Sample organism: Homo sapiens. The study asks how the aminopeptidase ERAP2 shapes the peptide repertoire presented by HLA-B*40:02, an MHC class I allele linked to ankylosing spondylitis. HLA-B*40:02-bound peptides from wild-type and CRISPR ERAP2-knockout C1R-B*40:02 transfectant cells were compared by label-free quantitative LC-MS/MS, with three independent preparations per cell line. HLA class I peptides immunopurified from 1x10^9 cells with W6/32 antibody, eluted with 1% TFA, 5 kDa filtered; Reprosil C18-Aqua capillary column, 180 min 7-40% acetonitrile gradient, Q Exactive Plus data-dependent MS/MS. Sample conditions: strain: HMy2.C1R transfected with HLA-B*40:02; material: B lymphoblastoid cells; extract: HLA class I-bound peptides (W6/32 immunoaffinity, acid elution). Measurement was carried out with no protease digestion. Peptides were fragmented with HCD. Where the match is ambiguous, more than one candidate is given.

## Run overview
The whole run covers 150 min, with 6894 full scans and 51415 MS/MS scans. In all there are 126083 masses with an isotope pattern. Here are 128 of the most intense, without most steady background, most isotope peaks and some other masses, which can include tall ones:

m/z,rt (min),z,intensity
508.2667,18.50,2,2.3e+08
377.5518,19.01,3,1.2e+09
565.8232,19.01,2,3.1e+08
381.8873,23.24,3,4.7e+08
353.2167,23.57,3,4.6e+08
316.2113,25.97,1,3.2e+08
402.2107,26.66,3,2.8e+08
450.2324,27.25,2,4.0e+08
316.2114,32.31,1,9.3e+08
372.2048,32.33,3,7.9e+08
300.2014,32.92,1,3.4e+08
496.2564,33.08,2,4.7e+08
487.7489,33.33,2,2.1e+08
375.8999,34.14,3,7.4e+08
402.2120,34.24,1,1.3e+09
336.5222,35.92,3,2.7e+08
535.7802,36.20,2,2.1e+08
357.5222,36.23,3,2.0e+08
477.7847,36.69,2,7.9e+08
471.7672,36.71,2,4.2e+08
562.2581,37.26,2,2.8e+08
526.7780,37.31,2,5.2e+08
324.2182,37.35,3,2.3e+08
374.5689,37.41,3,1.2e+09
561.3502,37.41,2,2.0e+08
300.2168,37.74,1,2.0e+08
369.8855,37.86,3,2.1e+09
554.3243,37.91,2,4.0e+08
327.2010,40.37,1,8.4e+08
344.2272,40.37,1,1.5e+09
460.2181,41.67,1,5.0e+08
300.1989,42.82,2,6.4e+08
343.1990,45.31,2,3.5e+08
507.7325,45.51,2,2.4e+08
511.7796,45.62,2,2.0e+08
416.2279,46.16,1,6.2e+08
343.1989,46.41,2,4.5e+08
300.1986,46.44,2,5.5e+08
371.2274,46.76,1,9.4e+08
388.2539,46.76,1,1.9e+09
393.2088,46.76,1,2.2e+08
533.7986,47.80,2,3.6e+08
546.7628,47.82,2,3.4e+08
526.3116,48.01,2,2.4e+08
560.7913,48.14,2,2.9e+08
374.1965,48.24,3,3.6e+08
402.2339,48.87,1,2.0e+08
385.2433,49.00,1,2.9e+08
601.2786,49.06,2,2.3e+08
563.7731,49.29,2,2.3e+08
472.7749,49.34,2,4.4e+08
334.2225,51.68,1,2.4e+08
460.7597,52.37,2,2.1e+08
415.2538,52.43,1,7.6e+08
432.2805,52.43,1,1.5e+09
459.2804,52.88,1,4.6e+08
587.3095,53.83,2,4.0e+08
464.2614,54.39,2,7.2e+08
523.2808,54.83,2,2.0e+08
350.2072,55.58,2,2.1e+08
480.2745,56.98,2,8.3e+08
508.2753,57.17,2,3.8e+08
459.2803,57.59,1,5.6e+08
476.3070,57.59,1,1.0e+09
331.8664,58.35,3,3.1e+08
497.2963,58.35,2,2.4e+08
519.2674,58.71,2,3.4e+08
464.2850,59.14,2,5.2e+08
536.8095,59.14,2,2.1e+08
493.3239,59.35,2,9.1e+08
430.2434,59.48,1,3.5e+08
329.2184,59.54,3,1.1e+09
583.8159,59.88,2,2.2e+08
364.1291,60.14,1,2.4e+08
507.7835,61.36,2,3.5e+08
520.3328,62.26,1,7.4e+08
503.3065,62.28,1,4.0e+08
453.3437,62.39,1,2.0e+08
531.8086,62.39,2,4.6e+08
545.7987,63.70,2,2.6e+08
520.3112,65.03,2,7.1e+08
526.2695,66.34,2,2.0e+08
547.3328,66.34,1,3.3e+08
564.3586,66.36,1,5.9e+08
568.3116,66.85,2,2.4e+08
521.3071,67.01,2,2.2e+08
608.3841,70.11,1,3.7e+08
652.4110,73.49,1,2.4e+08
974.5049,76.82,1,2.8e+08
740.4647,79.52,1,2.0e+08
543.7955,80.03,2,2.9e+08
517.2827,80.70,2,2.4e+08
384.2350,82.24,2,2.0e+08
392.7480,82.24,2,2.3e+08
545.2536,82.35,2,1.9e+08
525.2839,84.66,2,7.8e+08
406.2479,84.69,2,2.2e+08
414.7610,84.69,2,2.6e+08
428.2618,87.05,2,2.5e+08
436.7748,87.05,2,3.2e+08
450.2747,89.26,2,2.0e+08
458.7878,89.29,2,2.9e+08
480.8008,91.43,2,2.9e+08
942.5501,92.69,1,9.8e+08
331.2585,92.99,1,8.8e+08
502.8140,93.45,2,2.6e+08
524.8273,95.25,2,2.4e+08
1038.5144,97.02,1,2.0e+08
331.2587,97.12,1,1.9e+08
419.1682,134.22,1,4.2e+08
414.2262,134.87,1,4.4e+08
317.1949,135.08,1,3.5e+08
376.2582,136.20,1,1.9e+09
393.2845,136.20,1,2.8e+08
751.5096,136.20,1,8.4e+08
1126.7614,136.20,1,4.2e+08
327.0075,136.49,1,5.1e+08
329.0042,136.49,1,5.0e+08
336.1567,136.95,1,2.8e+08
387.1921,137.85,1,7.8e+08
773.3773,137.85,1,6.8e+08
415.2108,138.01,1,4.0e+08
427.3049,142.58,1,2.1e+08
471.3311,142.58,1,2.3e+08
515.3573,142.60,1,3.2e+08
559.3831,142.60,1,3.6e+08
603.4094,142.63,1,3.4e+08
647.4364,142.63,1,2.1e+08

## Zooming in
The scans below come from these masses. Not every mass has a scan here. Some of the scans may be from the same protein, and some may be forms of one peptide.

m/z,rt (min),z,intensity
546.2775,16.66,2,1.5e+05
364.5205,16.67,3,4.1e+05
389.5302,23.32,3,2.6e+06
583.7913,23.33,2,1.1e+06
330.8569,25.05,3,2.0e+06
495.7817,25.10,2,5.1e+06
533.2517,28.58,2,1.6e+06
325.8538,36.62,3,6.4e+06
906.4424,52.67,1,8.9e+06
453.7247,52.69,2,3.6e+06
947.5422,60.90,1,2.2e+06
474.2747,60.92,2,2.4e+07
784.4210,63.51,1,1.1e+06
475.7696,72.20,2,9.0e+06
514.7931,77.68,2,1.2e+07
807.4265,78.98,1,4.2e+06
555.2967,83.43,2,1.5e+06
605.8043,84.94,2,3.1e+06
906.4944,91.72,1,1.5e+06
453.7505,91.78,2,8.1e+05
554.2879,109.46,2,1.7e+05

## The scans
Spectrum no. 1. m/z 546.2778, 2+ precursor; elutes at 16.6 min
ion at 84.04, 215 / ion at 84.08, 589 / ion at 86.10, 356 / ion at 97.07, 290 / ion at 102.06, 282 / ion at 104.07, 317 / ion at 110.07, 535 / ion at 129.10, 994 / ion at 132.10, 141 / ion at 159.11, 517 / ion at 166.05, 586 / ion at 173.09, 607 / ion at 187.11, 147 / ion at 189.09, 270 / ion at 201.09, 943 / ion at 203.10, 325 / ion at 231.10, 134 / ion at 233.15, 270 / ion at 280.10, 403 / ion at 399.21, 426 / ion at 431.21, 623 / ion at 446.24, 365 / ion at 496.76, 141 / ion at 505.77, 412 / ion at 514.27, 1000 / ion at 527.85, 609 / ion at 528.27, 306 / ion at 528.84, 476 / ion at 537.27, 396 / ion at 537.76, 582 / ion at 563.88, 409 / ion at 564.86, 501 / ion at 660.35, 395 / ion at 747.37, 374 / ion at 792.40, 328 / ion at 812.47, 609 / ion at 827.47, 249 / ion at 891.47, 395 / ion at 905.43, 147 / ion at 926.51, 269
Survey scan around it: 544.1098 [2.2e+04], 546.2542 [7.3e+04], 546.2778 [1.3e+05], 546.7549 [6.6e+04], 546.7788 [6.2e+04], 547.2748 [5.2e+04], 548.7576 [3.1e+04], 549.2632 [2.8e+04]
Peak annotations: y1 +M[+15.9949] 166.05, y2 +N 280.10, y6 792.40, y7 +V 891.47, y7^2+ 446.24, b2 +AE 201.09, b7 812.47, b8 +N 926.51, y7-CH4SO 827.47, a2 173.09, p-H2O^2+ 537.27, p-NH3^2+ 537.76, immonium E-H2O 84.04, immonium K-NH3 84.08, immonium E 102.06
Best candidate: AEVERVKNM[+15.9949]
Posterior probability: 99%
Alternative assignments: nothing close
Source protein: Unconventional myosin-Id (MYO1D, O94832)

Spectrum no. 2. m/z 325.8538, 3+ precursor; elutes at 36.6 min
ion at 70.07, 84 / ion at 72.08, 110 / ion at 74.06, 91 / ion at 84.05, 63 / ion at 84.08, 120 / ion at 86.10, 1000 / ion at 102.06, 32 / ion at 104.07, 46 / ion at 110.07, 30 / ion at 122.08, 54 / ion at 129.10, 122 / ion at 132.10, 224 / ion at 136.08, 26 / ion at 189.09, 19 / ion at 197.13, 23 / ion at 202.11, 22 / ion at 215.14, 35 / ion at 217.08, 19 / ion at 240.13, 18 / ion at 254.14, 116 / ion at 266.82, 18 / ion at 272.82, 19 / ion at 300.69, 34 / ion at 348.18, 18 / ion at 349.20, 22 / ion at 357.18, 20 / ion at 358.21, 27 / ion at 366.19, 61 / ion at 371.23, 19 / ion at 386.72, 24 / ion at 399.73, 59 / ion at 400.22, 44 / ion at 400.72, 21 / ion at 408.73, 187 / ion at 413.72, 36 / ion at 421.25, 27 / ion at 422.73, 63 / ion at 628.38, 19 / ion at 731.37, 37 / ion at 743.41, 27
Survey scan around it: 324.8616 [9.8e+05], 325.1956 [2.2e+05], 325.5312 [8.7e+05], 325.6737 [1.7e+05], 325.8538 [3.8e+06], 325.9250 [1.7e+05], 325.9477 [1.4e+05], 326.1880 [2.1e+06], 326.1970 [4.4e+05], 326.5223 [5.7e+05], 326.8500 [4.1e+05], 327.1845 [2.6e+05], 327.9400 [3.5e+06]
Peak annotations: y1 +L 132.10, b2 +TS 189.09, b6 731.37, b6^2+ 366.19, b7^2+ +I 422.73, b6-H2O^2+ 357.18, b7-H2O^2+ 413.72, a1 74.06, internal SE 217.08, internal KEI 371.23, immonium E-H2O 84.05, immonium K-NH3 84.08, immonium L/I 86.10, immonium E 102.06
Best candidate: TSERKEIL
Posterior probability: 40%
Alternative assignments: TDRKTELL - 25%; another sequence or form - 35%

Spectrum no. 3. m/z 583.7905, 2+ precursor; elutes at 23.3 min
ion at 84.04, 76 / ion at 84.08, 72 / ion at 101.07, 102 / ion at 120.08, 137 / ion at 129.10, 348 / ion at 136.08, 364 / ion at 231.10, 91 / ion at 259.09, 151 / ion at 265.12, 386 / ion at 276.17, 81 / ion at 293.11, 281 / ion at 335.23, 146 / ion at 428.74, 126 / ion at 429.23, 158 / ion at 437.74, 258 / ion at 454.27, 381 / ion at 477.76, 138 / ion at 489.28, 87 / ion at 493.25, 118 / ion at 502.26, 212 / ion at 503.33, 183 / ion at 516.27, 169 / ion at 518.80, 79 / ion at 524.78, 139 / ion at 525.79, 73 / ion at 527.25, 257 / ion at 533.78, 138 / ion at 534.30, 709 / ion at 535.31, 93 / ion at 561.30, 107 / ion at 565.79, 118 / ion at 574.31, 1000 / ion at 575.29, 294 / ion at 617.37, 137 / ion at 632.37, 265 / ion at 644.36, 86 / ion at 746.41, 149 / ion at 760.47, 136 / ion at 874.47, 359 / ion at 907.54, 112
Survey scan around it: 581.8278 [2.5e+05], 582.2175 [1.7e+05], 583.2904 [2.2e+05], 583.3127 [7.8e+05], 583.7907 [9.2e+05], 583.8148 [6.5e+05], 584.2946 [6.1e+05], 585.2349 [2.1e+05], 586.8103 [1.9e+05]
Peak annotations: y4 489.28, y5 +K 617.37, y6 +E 746.41, y7 +Q 874.47, y7^2+ 437.74, y8^2+ +E 502.26, b2 +YE 293.11, y7-H2O^2+ 428.74, y7-NH3^2+ 429.23, y8-H2O^2+ 493.25, a2 265.12, immonium E-H2O 84.04, immonium K-NH3 84.08, immonium Q 101.07, immonium Y 136.08
Best candidate: YEQEKRNSL
Posterior probability: 90%
Alternative assignments: nothing close
Source protein: SAFB-like transcription modulator (SLTM, Q9NWH9)
Likely co-fragmented peptide: EEFKEKRTV, 2+, precursor 583.31. Ions: b2 259.09, y4 503.33, y5 632.37, y6 760.47, y7 907.54

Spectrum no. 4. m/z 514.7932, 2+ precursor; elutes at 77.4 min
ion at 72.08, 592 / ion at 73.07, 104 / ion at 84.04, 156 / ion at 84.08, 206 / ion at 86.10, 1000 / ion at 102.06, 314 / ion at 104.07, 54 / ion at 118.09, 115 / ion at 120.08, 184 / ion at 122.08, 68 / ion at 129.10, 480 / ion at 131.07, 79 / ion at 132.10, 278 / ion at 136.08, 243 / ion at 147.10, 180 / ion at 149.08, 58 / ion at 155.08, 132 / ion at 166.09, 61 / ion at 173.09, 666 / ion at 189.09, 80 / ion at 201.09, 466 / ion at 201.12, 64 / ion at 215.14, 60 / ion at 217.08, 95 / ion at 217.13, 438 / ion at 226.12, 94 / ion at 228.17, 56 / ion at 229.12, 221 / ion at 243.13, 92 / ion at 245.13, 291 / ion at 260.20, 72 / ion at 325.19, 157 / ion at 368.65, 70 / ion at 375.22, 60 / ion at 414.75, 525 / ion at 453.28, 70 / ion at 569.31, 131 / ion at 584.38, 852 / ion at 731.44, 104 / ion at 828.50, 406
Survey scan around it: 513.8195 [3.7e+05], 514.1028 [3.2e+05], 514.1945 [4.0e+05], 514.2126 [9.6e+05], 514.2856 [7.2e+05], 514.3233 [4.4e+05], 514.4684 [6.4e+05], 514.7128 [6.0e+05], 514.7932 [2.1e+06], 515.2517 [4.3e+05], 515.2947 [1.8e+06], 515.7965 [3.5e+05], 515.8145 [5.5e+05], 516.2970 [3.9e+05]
Peak annotations: y1 +L 132.10, y2 +K 260.20, y5 +PQV 584.38, y6 +F 731.44, y7 +P 828.50, y7^2+ 414.75, b2 +AE 201.09, a2 173.09, internal PF-CO 217.13, internal PQ 226.12, internal VK 228.17, internal PF 245.13, internal PQV 325.19, internal PQVK 453.28, internal PFPQV 569.31, immonium V 72.08, immonium E-H2O 84.04, immonium K-NH3 84.08, immonium L/I 86.10, immonium E 102.06, immonium F 120.08
Best candidate: AEPFPQVKL
Posterior probability: 99%
Alternative assignments: nothing close
Source protein: Serine/threonine-protein kinase D3 (PRKD3, O94806)

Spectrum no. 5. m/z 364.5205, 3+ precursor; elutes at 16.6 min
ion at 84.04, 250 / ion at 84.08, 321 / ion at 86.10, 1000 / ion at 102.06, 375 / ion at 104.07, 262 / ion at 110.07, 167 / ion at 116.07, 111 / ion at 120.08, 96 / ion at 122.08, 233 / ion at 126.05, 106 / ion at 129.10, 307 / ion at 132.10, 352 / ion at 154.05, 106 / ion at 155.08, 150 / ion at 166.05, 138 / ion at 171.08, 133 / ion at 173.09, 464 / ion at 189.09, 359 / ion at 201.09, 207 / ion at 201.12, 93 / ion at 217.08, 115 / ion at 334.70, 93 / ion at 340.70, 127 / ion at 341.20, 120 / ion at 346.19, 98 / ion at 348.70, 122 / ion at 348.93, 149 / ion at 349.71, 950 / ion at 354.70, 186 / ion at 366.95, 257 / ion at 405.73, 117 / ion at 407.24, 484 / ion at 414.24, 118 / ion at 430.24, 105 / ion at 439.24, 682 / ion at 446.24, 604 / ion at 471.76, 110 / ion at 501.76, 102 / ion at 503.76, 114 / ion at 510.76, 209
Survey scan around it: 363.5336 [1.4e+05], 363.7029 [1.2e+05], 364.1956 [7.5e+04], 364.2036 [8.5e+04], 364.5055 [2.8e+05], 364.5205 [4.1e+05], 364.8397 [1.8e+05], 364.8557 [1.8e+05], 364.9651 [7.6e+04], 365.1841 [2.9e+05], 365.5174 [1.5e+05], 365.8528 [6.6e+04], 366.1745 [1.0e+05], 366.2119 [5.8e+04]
The same neutral mass as scan 1, in a different charge state and at about the same time. The peaks in common include scan 1's b2, y1 and y7^2+.
Peak annotations: y1 +M[+15.9949] 166.05, y7^2+ 446.24, y8^2+ +E 510.76, b2 +AE 201.09, y7-CH4SO^2+ 414.24, y8-H2O^2+ 501.76, a2 173.09, immonium E-H2O 84.04, immonium K-NH3 84.08, immonium E 102.06
Best candidate: AEVERVKNM[+15.9949]
Posterior probability: 90%
Alternative assignments: nothing close
Source protein: Unconventional myosin-Id (MYO1D, O94832)

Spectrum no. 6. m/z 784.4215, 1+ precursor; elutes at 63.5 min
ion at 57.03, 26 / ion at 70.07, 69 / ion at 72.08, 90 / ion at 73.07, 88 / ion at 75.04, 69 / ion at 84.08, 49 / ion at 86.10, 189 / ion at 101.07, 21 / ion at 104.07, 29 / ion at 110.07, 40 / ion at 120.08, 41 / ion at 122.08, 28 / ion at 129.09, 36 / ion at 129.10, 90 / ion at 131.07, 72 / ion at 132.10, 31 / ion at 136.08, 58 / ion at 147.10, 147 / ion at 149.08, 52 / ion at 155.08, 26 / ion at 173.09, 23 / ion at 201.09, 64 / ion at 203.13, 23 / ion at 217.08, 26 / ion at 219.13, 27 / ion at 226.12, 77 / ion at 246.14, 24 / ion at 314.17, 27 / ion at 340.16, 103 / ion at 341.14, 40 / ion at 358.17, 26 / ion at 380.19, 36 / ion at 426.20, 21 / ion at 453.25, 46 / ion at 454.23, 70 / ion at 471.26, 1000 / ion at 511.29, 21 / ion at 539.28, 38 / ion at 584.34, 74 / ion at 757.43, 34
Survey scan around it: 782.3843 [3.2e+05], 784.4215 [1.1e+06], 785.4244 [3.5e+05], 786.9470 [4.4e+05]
Peak annotations: y1 +L 132.10, y2 +N 246.14, y5 +PGA 471.26, y6 +I 584.34, b2 +AE 201.09, b3 +I 314.17, b6 +PGA 539.28, y5-NH3 454.23, a2 173.09, a6 511.29, internal PG 155.08, internal PGA 226.12, internal PGAN 340.16, immonium P 70.07, immonium L/I 86.10
Best candidate: AEIPGANL
Posterior probability: 98%
Alternative assignments: nothing close
Source protein: Transcription termination factor 2 (TTF2, Q9UNY4)

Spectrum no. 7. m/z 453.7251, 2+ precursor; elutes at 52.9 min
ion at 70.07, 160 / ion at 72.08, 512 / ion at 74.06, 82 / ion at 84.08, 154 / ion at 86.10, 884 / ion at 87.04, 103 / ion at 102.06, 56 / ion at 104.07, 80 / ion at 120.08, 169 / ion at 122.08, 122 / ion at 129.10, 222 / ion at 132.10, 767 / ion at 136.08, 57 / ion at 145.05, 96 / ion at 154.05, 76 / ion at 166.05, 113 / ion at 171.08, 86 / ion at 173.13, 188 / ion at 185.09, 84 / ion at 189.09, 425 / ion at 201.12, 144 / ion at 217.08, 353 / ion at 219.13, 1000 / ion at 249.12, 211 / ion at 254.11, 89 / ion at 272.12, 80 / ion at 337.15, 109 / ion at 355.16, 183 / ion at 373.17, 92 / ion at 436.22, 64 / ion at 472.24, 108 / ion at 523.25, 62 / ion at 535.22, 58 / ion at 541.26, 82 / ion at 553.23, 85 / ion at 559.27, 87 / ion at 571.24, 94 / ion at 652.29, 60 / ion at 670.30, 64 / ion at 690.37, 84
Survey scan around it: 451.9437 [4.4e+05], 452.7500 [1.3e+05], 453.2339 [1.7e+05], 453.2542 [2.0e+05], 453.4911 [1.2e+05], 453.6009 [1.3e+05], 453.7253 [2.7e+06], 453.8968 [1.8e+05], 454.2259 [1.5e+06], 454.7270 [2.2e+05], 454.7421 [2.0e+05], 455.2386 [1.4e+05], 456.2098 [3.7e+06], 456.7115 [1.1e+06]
Peak annotations: y1 +L 132.10, y2 +S 219.13, y7 690.37, b2 +SE 217.08, y2-H2O 201.12, b6-H2O 571.24, b7-H2O 670.30, a2 189.09, internal PS 185.09, internal PSS-H2O 254.11, internal PSS 272.12, internal PSST 373.17, internal PSSTV 472.24, internal PSSTVS 559.27, immonium P 70.07, immonium V 72.08, immonium T 74.06, immonium L/I 86.10, immonium E 102.06
Best candidate: SEPSSTVSL
Posterior probability: 90%
Alternative assignments: nothing close
Source protein: Transcription termination factor 2 (TTF2, Q9UNY4)

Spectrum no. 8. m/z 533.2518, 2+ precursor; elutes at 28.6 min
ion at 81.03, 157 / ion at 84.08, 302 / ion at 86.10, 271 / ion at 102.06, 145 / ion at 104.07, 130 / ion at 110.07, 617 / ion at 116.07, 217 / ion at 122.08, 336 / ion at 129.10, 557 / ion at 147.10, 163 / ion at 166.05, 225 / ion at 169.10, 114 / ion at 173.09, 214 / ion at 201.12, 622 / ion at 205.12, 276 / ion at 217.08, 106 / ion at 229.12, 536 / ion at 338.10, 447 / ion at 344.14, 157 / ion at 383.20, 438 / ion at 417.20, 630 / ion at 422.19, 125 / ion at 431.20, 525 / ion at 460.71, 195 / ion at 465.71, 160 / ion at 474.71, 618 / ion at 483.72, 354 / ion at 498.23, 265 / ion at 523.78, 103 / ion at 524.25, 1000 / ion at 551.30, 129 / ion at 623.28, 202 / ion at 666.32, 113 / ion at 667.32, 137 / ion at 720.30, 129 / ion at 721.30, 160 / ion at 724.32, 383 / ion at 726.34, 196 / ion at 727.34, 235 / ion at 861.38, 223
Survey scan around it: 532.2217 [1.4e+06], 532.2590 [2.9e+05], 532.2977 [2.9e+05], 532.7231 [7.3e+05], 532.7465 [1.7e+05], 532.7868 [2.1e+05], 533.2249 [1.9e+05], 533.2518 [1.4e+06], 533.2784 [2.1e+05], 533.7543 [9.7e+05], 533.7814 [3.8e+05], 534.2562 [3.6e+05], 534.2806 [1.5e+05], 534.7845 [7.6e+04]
Peak annotations: y2 +SV 205.12, y9^2+ 483.72, b6 623.28, b7 +T 724.32, b8 +H 861.38, b8^2+ 431.20, b9^2+ +S 474.71, b8-H2O^2+ 422.19, b9-H2O^2+ 465.71, p-H2O^2+ 524.25, immonium H 110.07
Best candidate: VPHSSDTHSV
Posterior probability: 55%
Alternative assignments: [-17.0265]-QERPETHSV - 30%; another sequence or form - 15%

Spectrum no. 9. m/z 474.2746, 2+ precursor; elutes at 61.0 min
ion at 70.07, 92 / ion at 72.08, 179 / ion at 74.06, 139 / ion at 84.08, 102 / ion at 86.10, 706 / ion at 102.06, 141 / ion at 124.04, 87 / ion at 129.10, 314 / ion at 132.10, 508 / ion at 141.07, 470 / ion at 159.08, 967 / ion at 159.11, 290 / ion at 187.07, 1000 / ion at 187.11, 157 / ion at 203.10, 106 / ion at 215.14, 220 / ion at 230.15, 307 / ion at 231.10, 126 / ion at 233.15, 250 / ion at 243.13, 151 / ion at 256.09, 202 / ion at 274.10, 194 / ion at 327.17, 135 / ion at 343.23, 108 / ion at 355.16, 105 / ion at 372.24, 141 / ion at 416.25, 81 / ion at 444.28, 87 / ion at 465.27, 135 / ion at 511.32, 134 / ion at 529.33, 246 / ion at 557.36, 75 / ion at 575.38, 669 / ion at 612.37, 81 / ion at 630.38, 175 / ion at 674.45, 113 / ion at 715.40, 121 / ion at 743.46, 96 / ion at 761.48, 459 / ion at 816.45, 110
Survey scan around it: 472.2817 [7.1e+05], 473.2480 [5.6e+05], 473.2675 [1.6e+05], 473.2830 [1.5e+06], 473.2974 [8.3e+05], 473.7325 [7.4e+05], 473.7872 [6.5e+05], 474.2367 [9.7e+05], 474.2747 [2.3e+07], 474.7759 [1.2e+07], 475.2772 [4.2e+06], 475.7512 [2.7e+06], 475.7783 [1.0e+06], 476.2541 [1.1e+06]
Peak annotations: y1 +L 132.10, y2 +T 233.15, y5 +TKL 575.38, y6 +V 674.45, y7 +S 761.48, b2 +GE 187.07, b3 +S 274.10, b7 715.40, b8 +T 816.45, y2-H2O 215.14, y5-H2O 557.36, y7-H2O 743.46, y7-H2O^2+ 372.24, b3-H2O 256.09, b4-H2O 355.16, a2 159.08, p-H2O^2+ 465.27, internal SV-CO 159.11, internal SV 187.11, internal TK 230.15, internal TKL 343.23, internal SVTK 416.25, internal TKLT 444.28, immonium V 72.08, immonium T 74.06, immonium K-NH3 84.08, immonium L/I 86.10, immonium E 102.06
Best candidate: GESVTKLTL
Posterior probability: 99%
Alternative assignments: nothing close
Source protein: Transcription termination factor 2 (TTF2, Q9UNY4)

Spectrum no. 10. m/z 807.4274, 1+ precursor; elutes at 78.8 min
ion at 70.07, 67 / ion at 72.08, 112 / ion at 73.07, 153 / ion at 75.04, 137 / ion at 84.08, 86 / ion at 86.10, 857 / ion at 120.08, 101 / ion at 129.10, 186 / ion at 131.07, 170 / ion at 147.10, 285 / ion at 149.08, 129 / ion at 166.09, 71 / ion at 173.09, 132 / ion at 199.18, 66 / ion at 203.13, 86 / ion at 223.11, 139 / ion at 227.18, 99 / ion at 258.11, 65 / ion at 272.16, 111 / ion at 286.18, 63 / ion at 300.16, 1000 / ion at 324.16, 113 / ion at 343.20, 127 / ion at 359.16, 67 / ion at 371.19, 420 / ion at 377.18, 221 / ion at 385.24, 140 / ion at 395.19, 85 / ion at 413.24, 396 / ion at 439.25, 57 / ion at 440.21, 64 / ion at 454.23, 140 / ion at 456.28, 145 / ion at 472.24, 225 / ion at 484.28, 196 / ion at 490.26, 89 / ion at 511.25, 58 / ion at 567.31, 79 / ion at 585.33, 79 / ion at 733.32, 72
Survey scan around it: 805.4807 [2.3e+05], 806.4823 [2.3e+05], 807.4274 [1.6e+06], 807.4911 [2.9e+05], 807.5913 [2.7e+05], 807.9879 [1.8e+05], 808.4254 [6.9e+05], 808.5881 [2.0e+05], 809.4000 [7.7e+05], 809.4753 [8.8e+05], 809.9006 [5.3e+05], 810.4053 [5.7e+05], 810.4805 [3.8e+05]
Peak annotations: y1 +F 166.09, y2 +G 223.11, y3 +T 324.16, y4 +A 395.19, b3 +ADI 300.16, b4 +I 413.24, b5 +A 484.28, b6 +T 585.33, y4-H2O 377.18, y5-H2O 490.26, b6-H2O 567.31, a3 272.16, a4 385.24, a5 456.28, internal AT 173.09, internal II-CO 199.18, internal II 227.18, internal IAT 286.18, internal IATG 343.20, immonium L/I 86.10, immonium F 120.08
Best candidate: ADIIATGF
Posterior probability: 98%
Alternative assignments: nothing close
Source protein: BOS complex subunit NOMO1 (NOMO1, Q15155)

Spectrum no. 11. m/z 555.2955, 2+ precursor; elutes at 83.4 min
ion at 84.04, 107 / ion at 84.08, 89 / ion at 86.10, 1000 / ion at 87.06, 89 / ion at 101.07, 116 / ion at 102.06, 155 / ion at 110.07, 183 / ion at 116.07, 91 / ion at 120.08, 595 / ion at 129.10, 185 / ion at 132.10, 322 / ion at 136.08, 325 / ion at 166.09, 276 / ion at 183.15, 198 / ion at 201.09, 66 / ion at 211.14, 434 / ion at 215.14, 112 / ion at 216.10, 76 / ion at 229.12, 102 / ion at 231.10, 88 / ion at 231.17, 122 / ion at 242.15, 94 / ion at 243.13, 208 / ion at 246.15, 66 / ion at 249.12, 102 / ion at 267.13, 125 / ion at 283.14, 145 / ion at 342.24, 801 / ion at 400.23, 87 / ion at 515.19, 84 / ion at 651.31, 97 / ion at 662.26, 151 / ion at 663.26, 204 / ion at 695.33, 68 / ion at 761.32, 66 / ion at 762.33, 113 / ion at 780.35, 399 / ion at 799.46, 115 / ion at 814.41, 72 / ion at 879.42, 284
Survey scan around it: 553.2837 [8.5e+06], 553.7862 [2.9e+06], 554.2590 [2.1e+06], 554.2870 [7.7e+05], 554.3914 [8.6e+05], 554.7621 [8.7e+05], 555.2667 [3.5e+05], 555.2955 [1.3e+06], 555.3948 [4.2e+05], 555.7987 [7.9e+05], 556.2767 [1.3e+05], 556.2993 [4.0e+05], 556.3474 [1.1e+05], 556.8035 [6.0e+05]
Peak annotations: y1 +L 132.10, y2 +V 231.17, b6 651.31, b7 +E 780.35, b8 +V 879.42, immonium E-H2O 84.04, immonium L/I 86.10, immonium E 102.06, immonium H 110.07
Best candidate: HEGDLVEVVL
Posterior probability: 75%
Alternative assignments: another sequence or form - 25%
Source protein: Serine/threonine-protein kinase D3 (PRKD3, O94806), if the peptide is right

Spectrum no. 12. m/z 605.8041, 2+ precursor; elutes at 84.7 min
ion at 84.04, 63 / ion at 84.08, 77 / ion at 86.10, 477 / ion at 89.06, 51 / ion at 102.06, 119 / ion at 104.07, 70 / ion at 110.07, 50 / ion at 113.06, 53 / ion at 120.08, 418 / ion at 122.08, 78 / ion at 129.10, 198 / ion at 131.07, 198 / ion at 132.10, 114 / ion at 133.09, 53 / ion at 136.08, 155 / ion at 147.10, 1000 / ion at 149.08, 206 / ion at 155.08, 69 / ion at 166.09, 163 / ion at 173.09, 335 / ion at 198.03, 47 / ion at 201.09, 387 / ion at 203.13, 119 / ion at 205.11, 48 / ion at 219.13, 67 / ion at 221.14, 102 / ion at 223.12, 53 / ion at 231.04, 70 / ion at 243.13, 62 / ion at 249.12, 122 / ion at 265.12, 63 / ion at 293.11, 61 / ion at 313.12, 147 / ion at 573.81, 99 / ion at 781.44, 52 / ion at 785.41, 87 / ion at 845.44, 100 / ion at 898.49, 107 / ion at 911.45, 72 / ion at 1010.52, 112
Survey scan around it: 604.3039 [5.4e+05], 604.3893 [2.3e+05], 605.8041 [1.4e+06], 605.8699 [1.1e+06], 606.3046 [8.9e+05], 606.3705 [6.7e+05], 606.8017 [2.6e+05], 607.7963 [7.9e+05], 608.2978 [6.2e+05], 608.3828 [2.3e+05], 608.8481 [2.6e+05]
Peak annotations: y1 +F 166.09, y2 +M[+15.9949] 313.12, y7 911.45, y8 +V 1010.52, b2 +AE 201.09, b7 785.41, b8 +L 898.49, y2-CH4SO 249.12, a2 173.09, p-CH4SO^2+ 573.81, immonium E-H2O 84.04, immonium K-NH3 84.08, immonium L/I 86.10, immonium E 102.06, immonium F 120.08
Best candidate: AEVDKLELM[+15.9949]F
Posterior probability: 99%
Alternative assignments: nothing close
Source protein: Spindle and kinetochore-associated protein 2 (SKA2, Q8WVK7)

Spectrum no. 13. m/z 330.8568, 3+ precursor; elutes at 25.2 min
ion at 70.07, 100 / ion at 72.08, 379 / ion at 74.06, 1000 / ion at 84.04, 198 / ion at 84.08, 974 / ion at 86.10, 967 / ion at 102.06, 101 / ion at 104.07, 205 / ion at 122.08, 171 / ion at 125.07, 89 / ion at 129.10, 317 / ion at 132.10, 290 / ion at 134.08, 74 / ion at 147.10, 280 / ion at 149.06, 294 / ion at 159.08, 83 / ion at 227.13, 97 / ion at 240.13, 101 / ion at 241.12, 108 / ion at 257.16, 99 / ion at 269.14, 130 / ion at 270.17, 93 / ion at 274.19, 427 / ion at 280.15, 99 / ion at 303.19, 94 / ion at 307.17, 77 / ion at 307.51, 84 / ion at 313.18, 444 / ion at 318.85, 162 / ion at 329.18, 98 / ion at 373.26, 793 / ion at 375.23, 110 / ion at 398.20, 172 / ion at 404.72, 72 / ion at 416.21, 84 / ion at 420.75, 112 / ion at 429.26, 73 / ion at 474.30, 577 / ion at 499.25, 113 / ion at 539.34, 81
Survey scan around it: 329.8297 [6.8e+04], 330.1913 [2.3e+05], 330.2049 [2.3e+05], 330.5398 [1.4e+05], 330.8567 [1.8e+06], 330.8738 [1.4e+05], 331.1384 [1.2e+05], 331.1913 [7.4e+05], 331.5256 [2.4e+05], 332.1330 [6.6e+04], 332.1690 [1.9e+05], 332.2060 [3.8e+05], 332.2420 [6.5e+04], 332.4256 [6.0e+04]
Peak annotations: y2 +RV 274.19, y3 +V 373.26, y4 +T 474.30, b3 +KEA 329.18, b4 +S 416.21, y2-NH3 257.16, b2-H2O 240.13, b2-NH3 241.12, b4-H2O 398.20, b5-H2O 499.25, immonium V 72.08, immonium T 74.06, immonium E-H2O 84.04, immonium K-NH3 84.08, immonium E 102.06
Best candidate: KEASTTVRV
Posterior probability: 99%
Alternative assignments: nothing close
Source protein: BOS complex subunit NOMO1 (NOMO1, Q15155) (or a close relative)

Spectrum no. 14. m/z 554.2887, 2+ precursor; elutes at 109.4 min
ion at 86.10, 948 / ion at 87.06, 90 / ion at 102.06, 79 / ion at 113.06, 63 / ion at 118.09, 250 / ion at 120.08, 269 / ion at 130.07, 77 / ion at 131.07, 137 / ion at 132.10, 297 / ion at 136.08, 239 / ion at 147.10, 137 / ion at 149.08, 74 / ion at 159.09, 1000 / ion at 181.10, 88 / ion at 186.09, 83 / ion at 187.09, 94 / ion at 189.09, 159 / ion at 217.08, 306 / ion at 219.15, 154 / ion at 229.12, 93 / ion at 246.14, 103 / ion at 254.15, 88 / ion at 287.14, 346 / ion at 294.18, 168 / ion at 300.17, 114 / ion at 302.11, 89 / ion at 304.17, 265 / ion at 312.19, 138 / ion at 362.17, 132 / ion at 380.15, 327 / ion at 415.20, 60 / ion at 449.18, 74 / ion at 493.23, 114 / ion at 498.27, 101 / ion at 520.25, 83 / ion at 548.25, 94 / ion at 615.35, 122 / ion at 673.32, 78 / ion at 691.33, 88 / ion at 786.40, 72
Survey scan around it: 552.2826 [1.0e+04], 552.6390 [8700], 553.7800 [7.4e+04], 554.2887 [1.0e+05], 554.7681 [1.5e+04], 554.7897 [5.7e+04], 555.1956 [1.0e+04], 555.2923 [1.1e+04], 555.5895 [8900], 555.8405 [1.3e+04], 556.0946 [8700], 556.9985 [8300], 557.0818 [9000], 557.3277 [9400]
Peak annotations: y1 +V 118.09, y2 +W 304.17, y5 +PTL 615.35, b2 +SE 217.08, b3 +Y 380.15, b4 +L 493.23, b6 +PT 691.33, b6-H2O 673.32, b7-H2O 786.40, a2 189.09, internal LPT-H2O 294.18, internal LW 300.17, internal LPT 312.19, internal PTLW 498.27, immonium L/I 86.10, immonium E 102.06, immonium Y 136.08, immonium W 159.09
Best candidate: SEYLPTLWV
Posterior probability: 99%
Alternative assignments: nothing close
Source protein: BOS complex subunit NOMO1 (NOMO1, Q15155) (or a close relative)

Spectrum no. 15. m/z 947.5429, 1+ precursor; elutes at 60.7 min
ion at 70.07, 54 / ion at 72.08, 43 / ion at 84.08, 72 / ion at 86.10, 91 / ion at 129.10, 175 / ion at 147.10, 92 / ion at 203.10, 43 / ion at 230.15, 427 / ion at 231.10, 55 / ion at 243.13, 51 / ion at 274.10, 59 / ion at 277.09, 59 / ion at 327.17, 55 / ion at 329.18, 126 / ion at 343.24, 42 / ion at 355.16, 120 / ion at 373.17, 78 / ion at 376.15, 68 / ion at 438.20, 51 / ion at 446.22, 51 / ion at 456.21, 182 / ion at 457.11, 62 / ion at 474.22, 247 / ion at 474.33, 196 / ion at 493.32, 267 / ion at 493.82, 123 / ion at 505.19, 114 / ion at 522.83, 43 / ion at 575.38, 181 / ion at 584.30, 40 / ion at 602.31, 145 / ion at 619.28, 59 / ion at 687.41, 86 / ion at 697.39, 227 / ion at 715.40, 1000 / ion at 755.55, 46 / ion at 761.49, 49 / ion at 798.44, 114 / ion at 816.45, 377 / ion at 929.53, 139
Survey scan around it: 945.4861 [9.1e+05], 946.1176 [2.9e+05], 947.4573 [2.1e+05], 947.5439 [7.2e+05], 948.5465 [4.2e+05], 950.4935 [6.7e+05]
Same neutral mass as scan 9, in a different charge state and at about the same time. The peaks in common include that scan's b3, b7, b8 and y5.
Peak annotations: y4 474.33, y5 +T 575.38, b3 +GES 274.10, b4 +V 373.17, b5 +T 474.22, b6 +K 602.31, b7 +L 715.40, b8 +T 816.45, b4-H2O 355.16, b5-H2O 456.21, b6-H2O 584.30, b7-H2O 697.39, b8-H2O 798.44, a5 446.22, p-H2O 929.53, internal TK 230.15, immonium V 72.08, immonium K-NH3 84.08, immonium L/I 86.10
Best candidate: GESVTKLTL
Posterior probability: 99%
Alternative assignments: nothing close
Source protein: Transcription termination factor 2 (TTF2, Q9UNY4)

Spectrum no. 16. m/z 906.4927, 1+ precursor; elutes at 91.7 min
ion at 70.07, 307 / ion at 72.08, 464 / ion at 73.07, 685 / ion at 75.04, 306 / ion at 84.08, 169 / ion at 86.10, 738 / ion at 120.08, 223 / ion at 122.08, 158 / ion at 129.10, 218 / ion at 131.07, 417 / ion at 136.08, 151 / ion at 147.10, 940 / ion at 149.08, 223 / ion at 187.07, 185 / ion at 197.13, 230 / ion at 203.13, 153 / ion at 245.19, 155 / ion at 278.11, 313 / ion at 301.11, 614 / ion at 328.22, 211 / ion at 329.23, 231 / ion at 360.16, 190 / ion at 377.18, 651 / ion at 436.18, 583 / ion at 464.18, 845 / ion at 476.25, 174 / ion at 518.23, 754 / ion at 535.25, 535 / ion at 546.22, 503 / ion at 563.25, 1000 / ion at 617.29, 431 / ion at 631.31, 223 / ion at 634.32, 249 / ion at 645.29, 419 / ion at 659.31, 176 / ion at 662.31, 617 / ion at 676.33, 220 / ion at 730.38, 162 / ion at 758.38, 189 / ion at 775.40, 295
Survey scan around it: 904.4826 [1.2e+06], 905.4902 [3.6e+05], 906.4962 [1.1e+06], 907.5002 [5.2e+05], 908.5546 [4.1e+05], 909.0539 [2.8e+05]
Peak annotations: y2 +LL 245.19, b2 +GE 187.07, b3 +N 301.11, b4 +Y 464.18, b5 +V 563.25, b6 +V 662.31, b7 +L 775.40, b5-NH3 546.22, b6-NH3 645.29, b7-NH3 758.38, a4 436.18, a5 535.25, a6 634.32, internal NY 278.11, internal NYV 377.18, internal NYVV 476.25, immonium V 72.08, immonium L/I 86.10, immonium Y 136.08
Best candidate: GENYVVLL
Posterior probability: 99%
Alternative assignments: nothing close
Source protein: BOS complex subunit NOMO1 (NOMO1, Q15155) (or a close relative)

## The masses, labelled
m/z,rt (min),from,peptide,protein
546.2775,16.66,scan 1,AEVERVKNM[+15.9949],MYO1D
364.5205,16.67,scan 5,AEVERVKNM[+15.9949],MYO1D
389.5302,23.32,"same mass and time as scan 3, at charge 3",YEQEKRNSL,SLTM
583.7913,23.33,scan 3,YEQEKRNSL,SLTM
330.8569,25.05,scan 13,KEASTTVRV,NOMO1 (or a close relative)
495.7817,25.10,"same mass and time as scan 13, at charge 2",KEASTTVRV,NOMO1 (or a close relative)
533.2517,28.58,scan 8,VPHSSDTHSV (uncertain),-
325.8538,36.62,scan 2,TSERKEIL (only a guess),-
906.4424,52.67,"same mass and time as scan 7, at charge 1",SEPSSTVSL,TTF2
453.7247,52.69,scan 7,SEPSSTVSL,TTF2
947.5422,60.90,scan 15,GESVTKLTL,TTF2
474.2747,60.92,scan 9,GESVTKLTL,TTF2
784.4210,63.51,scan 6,AEIPGANL,TTF2
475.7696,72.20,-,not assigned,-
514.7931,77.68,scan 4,AEPFPQVKL,PRKD3
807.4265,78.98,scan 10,ADIIATGF,NOMO1
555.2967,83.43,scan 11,HEGDLVEVVL (uncertain),"PRKD3, if the peptide is right"
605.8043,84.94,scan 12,AEVDKLELM[+15.9949]F,SKA2
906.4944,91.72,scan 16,GENYVVLL,NOMO1 (or a close relative)
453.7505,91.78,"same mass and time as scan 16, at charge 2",GENYVVLL,NOMO1 (or a close relative)
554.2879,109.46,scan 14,SEYLPTLWV,NOMO1 (or a close relative)

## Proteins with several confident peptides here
- Scans 6, 7, 9 and 15: 3 peptides of Transcription termination factor 2 (TTF2, Q9UNY4). These scans cover residues 710-717, 966-974 and 1145-1153 of its 1162 residues.
- Scans 10, 13, 14 and 16: 4 peptides of BOS complex subunit NOMO1 (NOMO1, Q15155). These scans cover residues 193-201, 401-408, 1067-1075 and 1107-1114 of its 1222 residues. 3 of the peptides could also come from a close relative.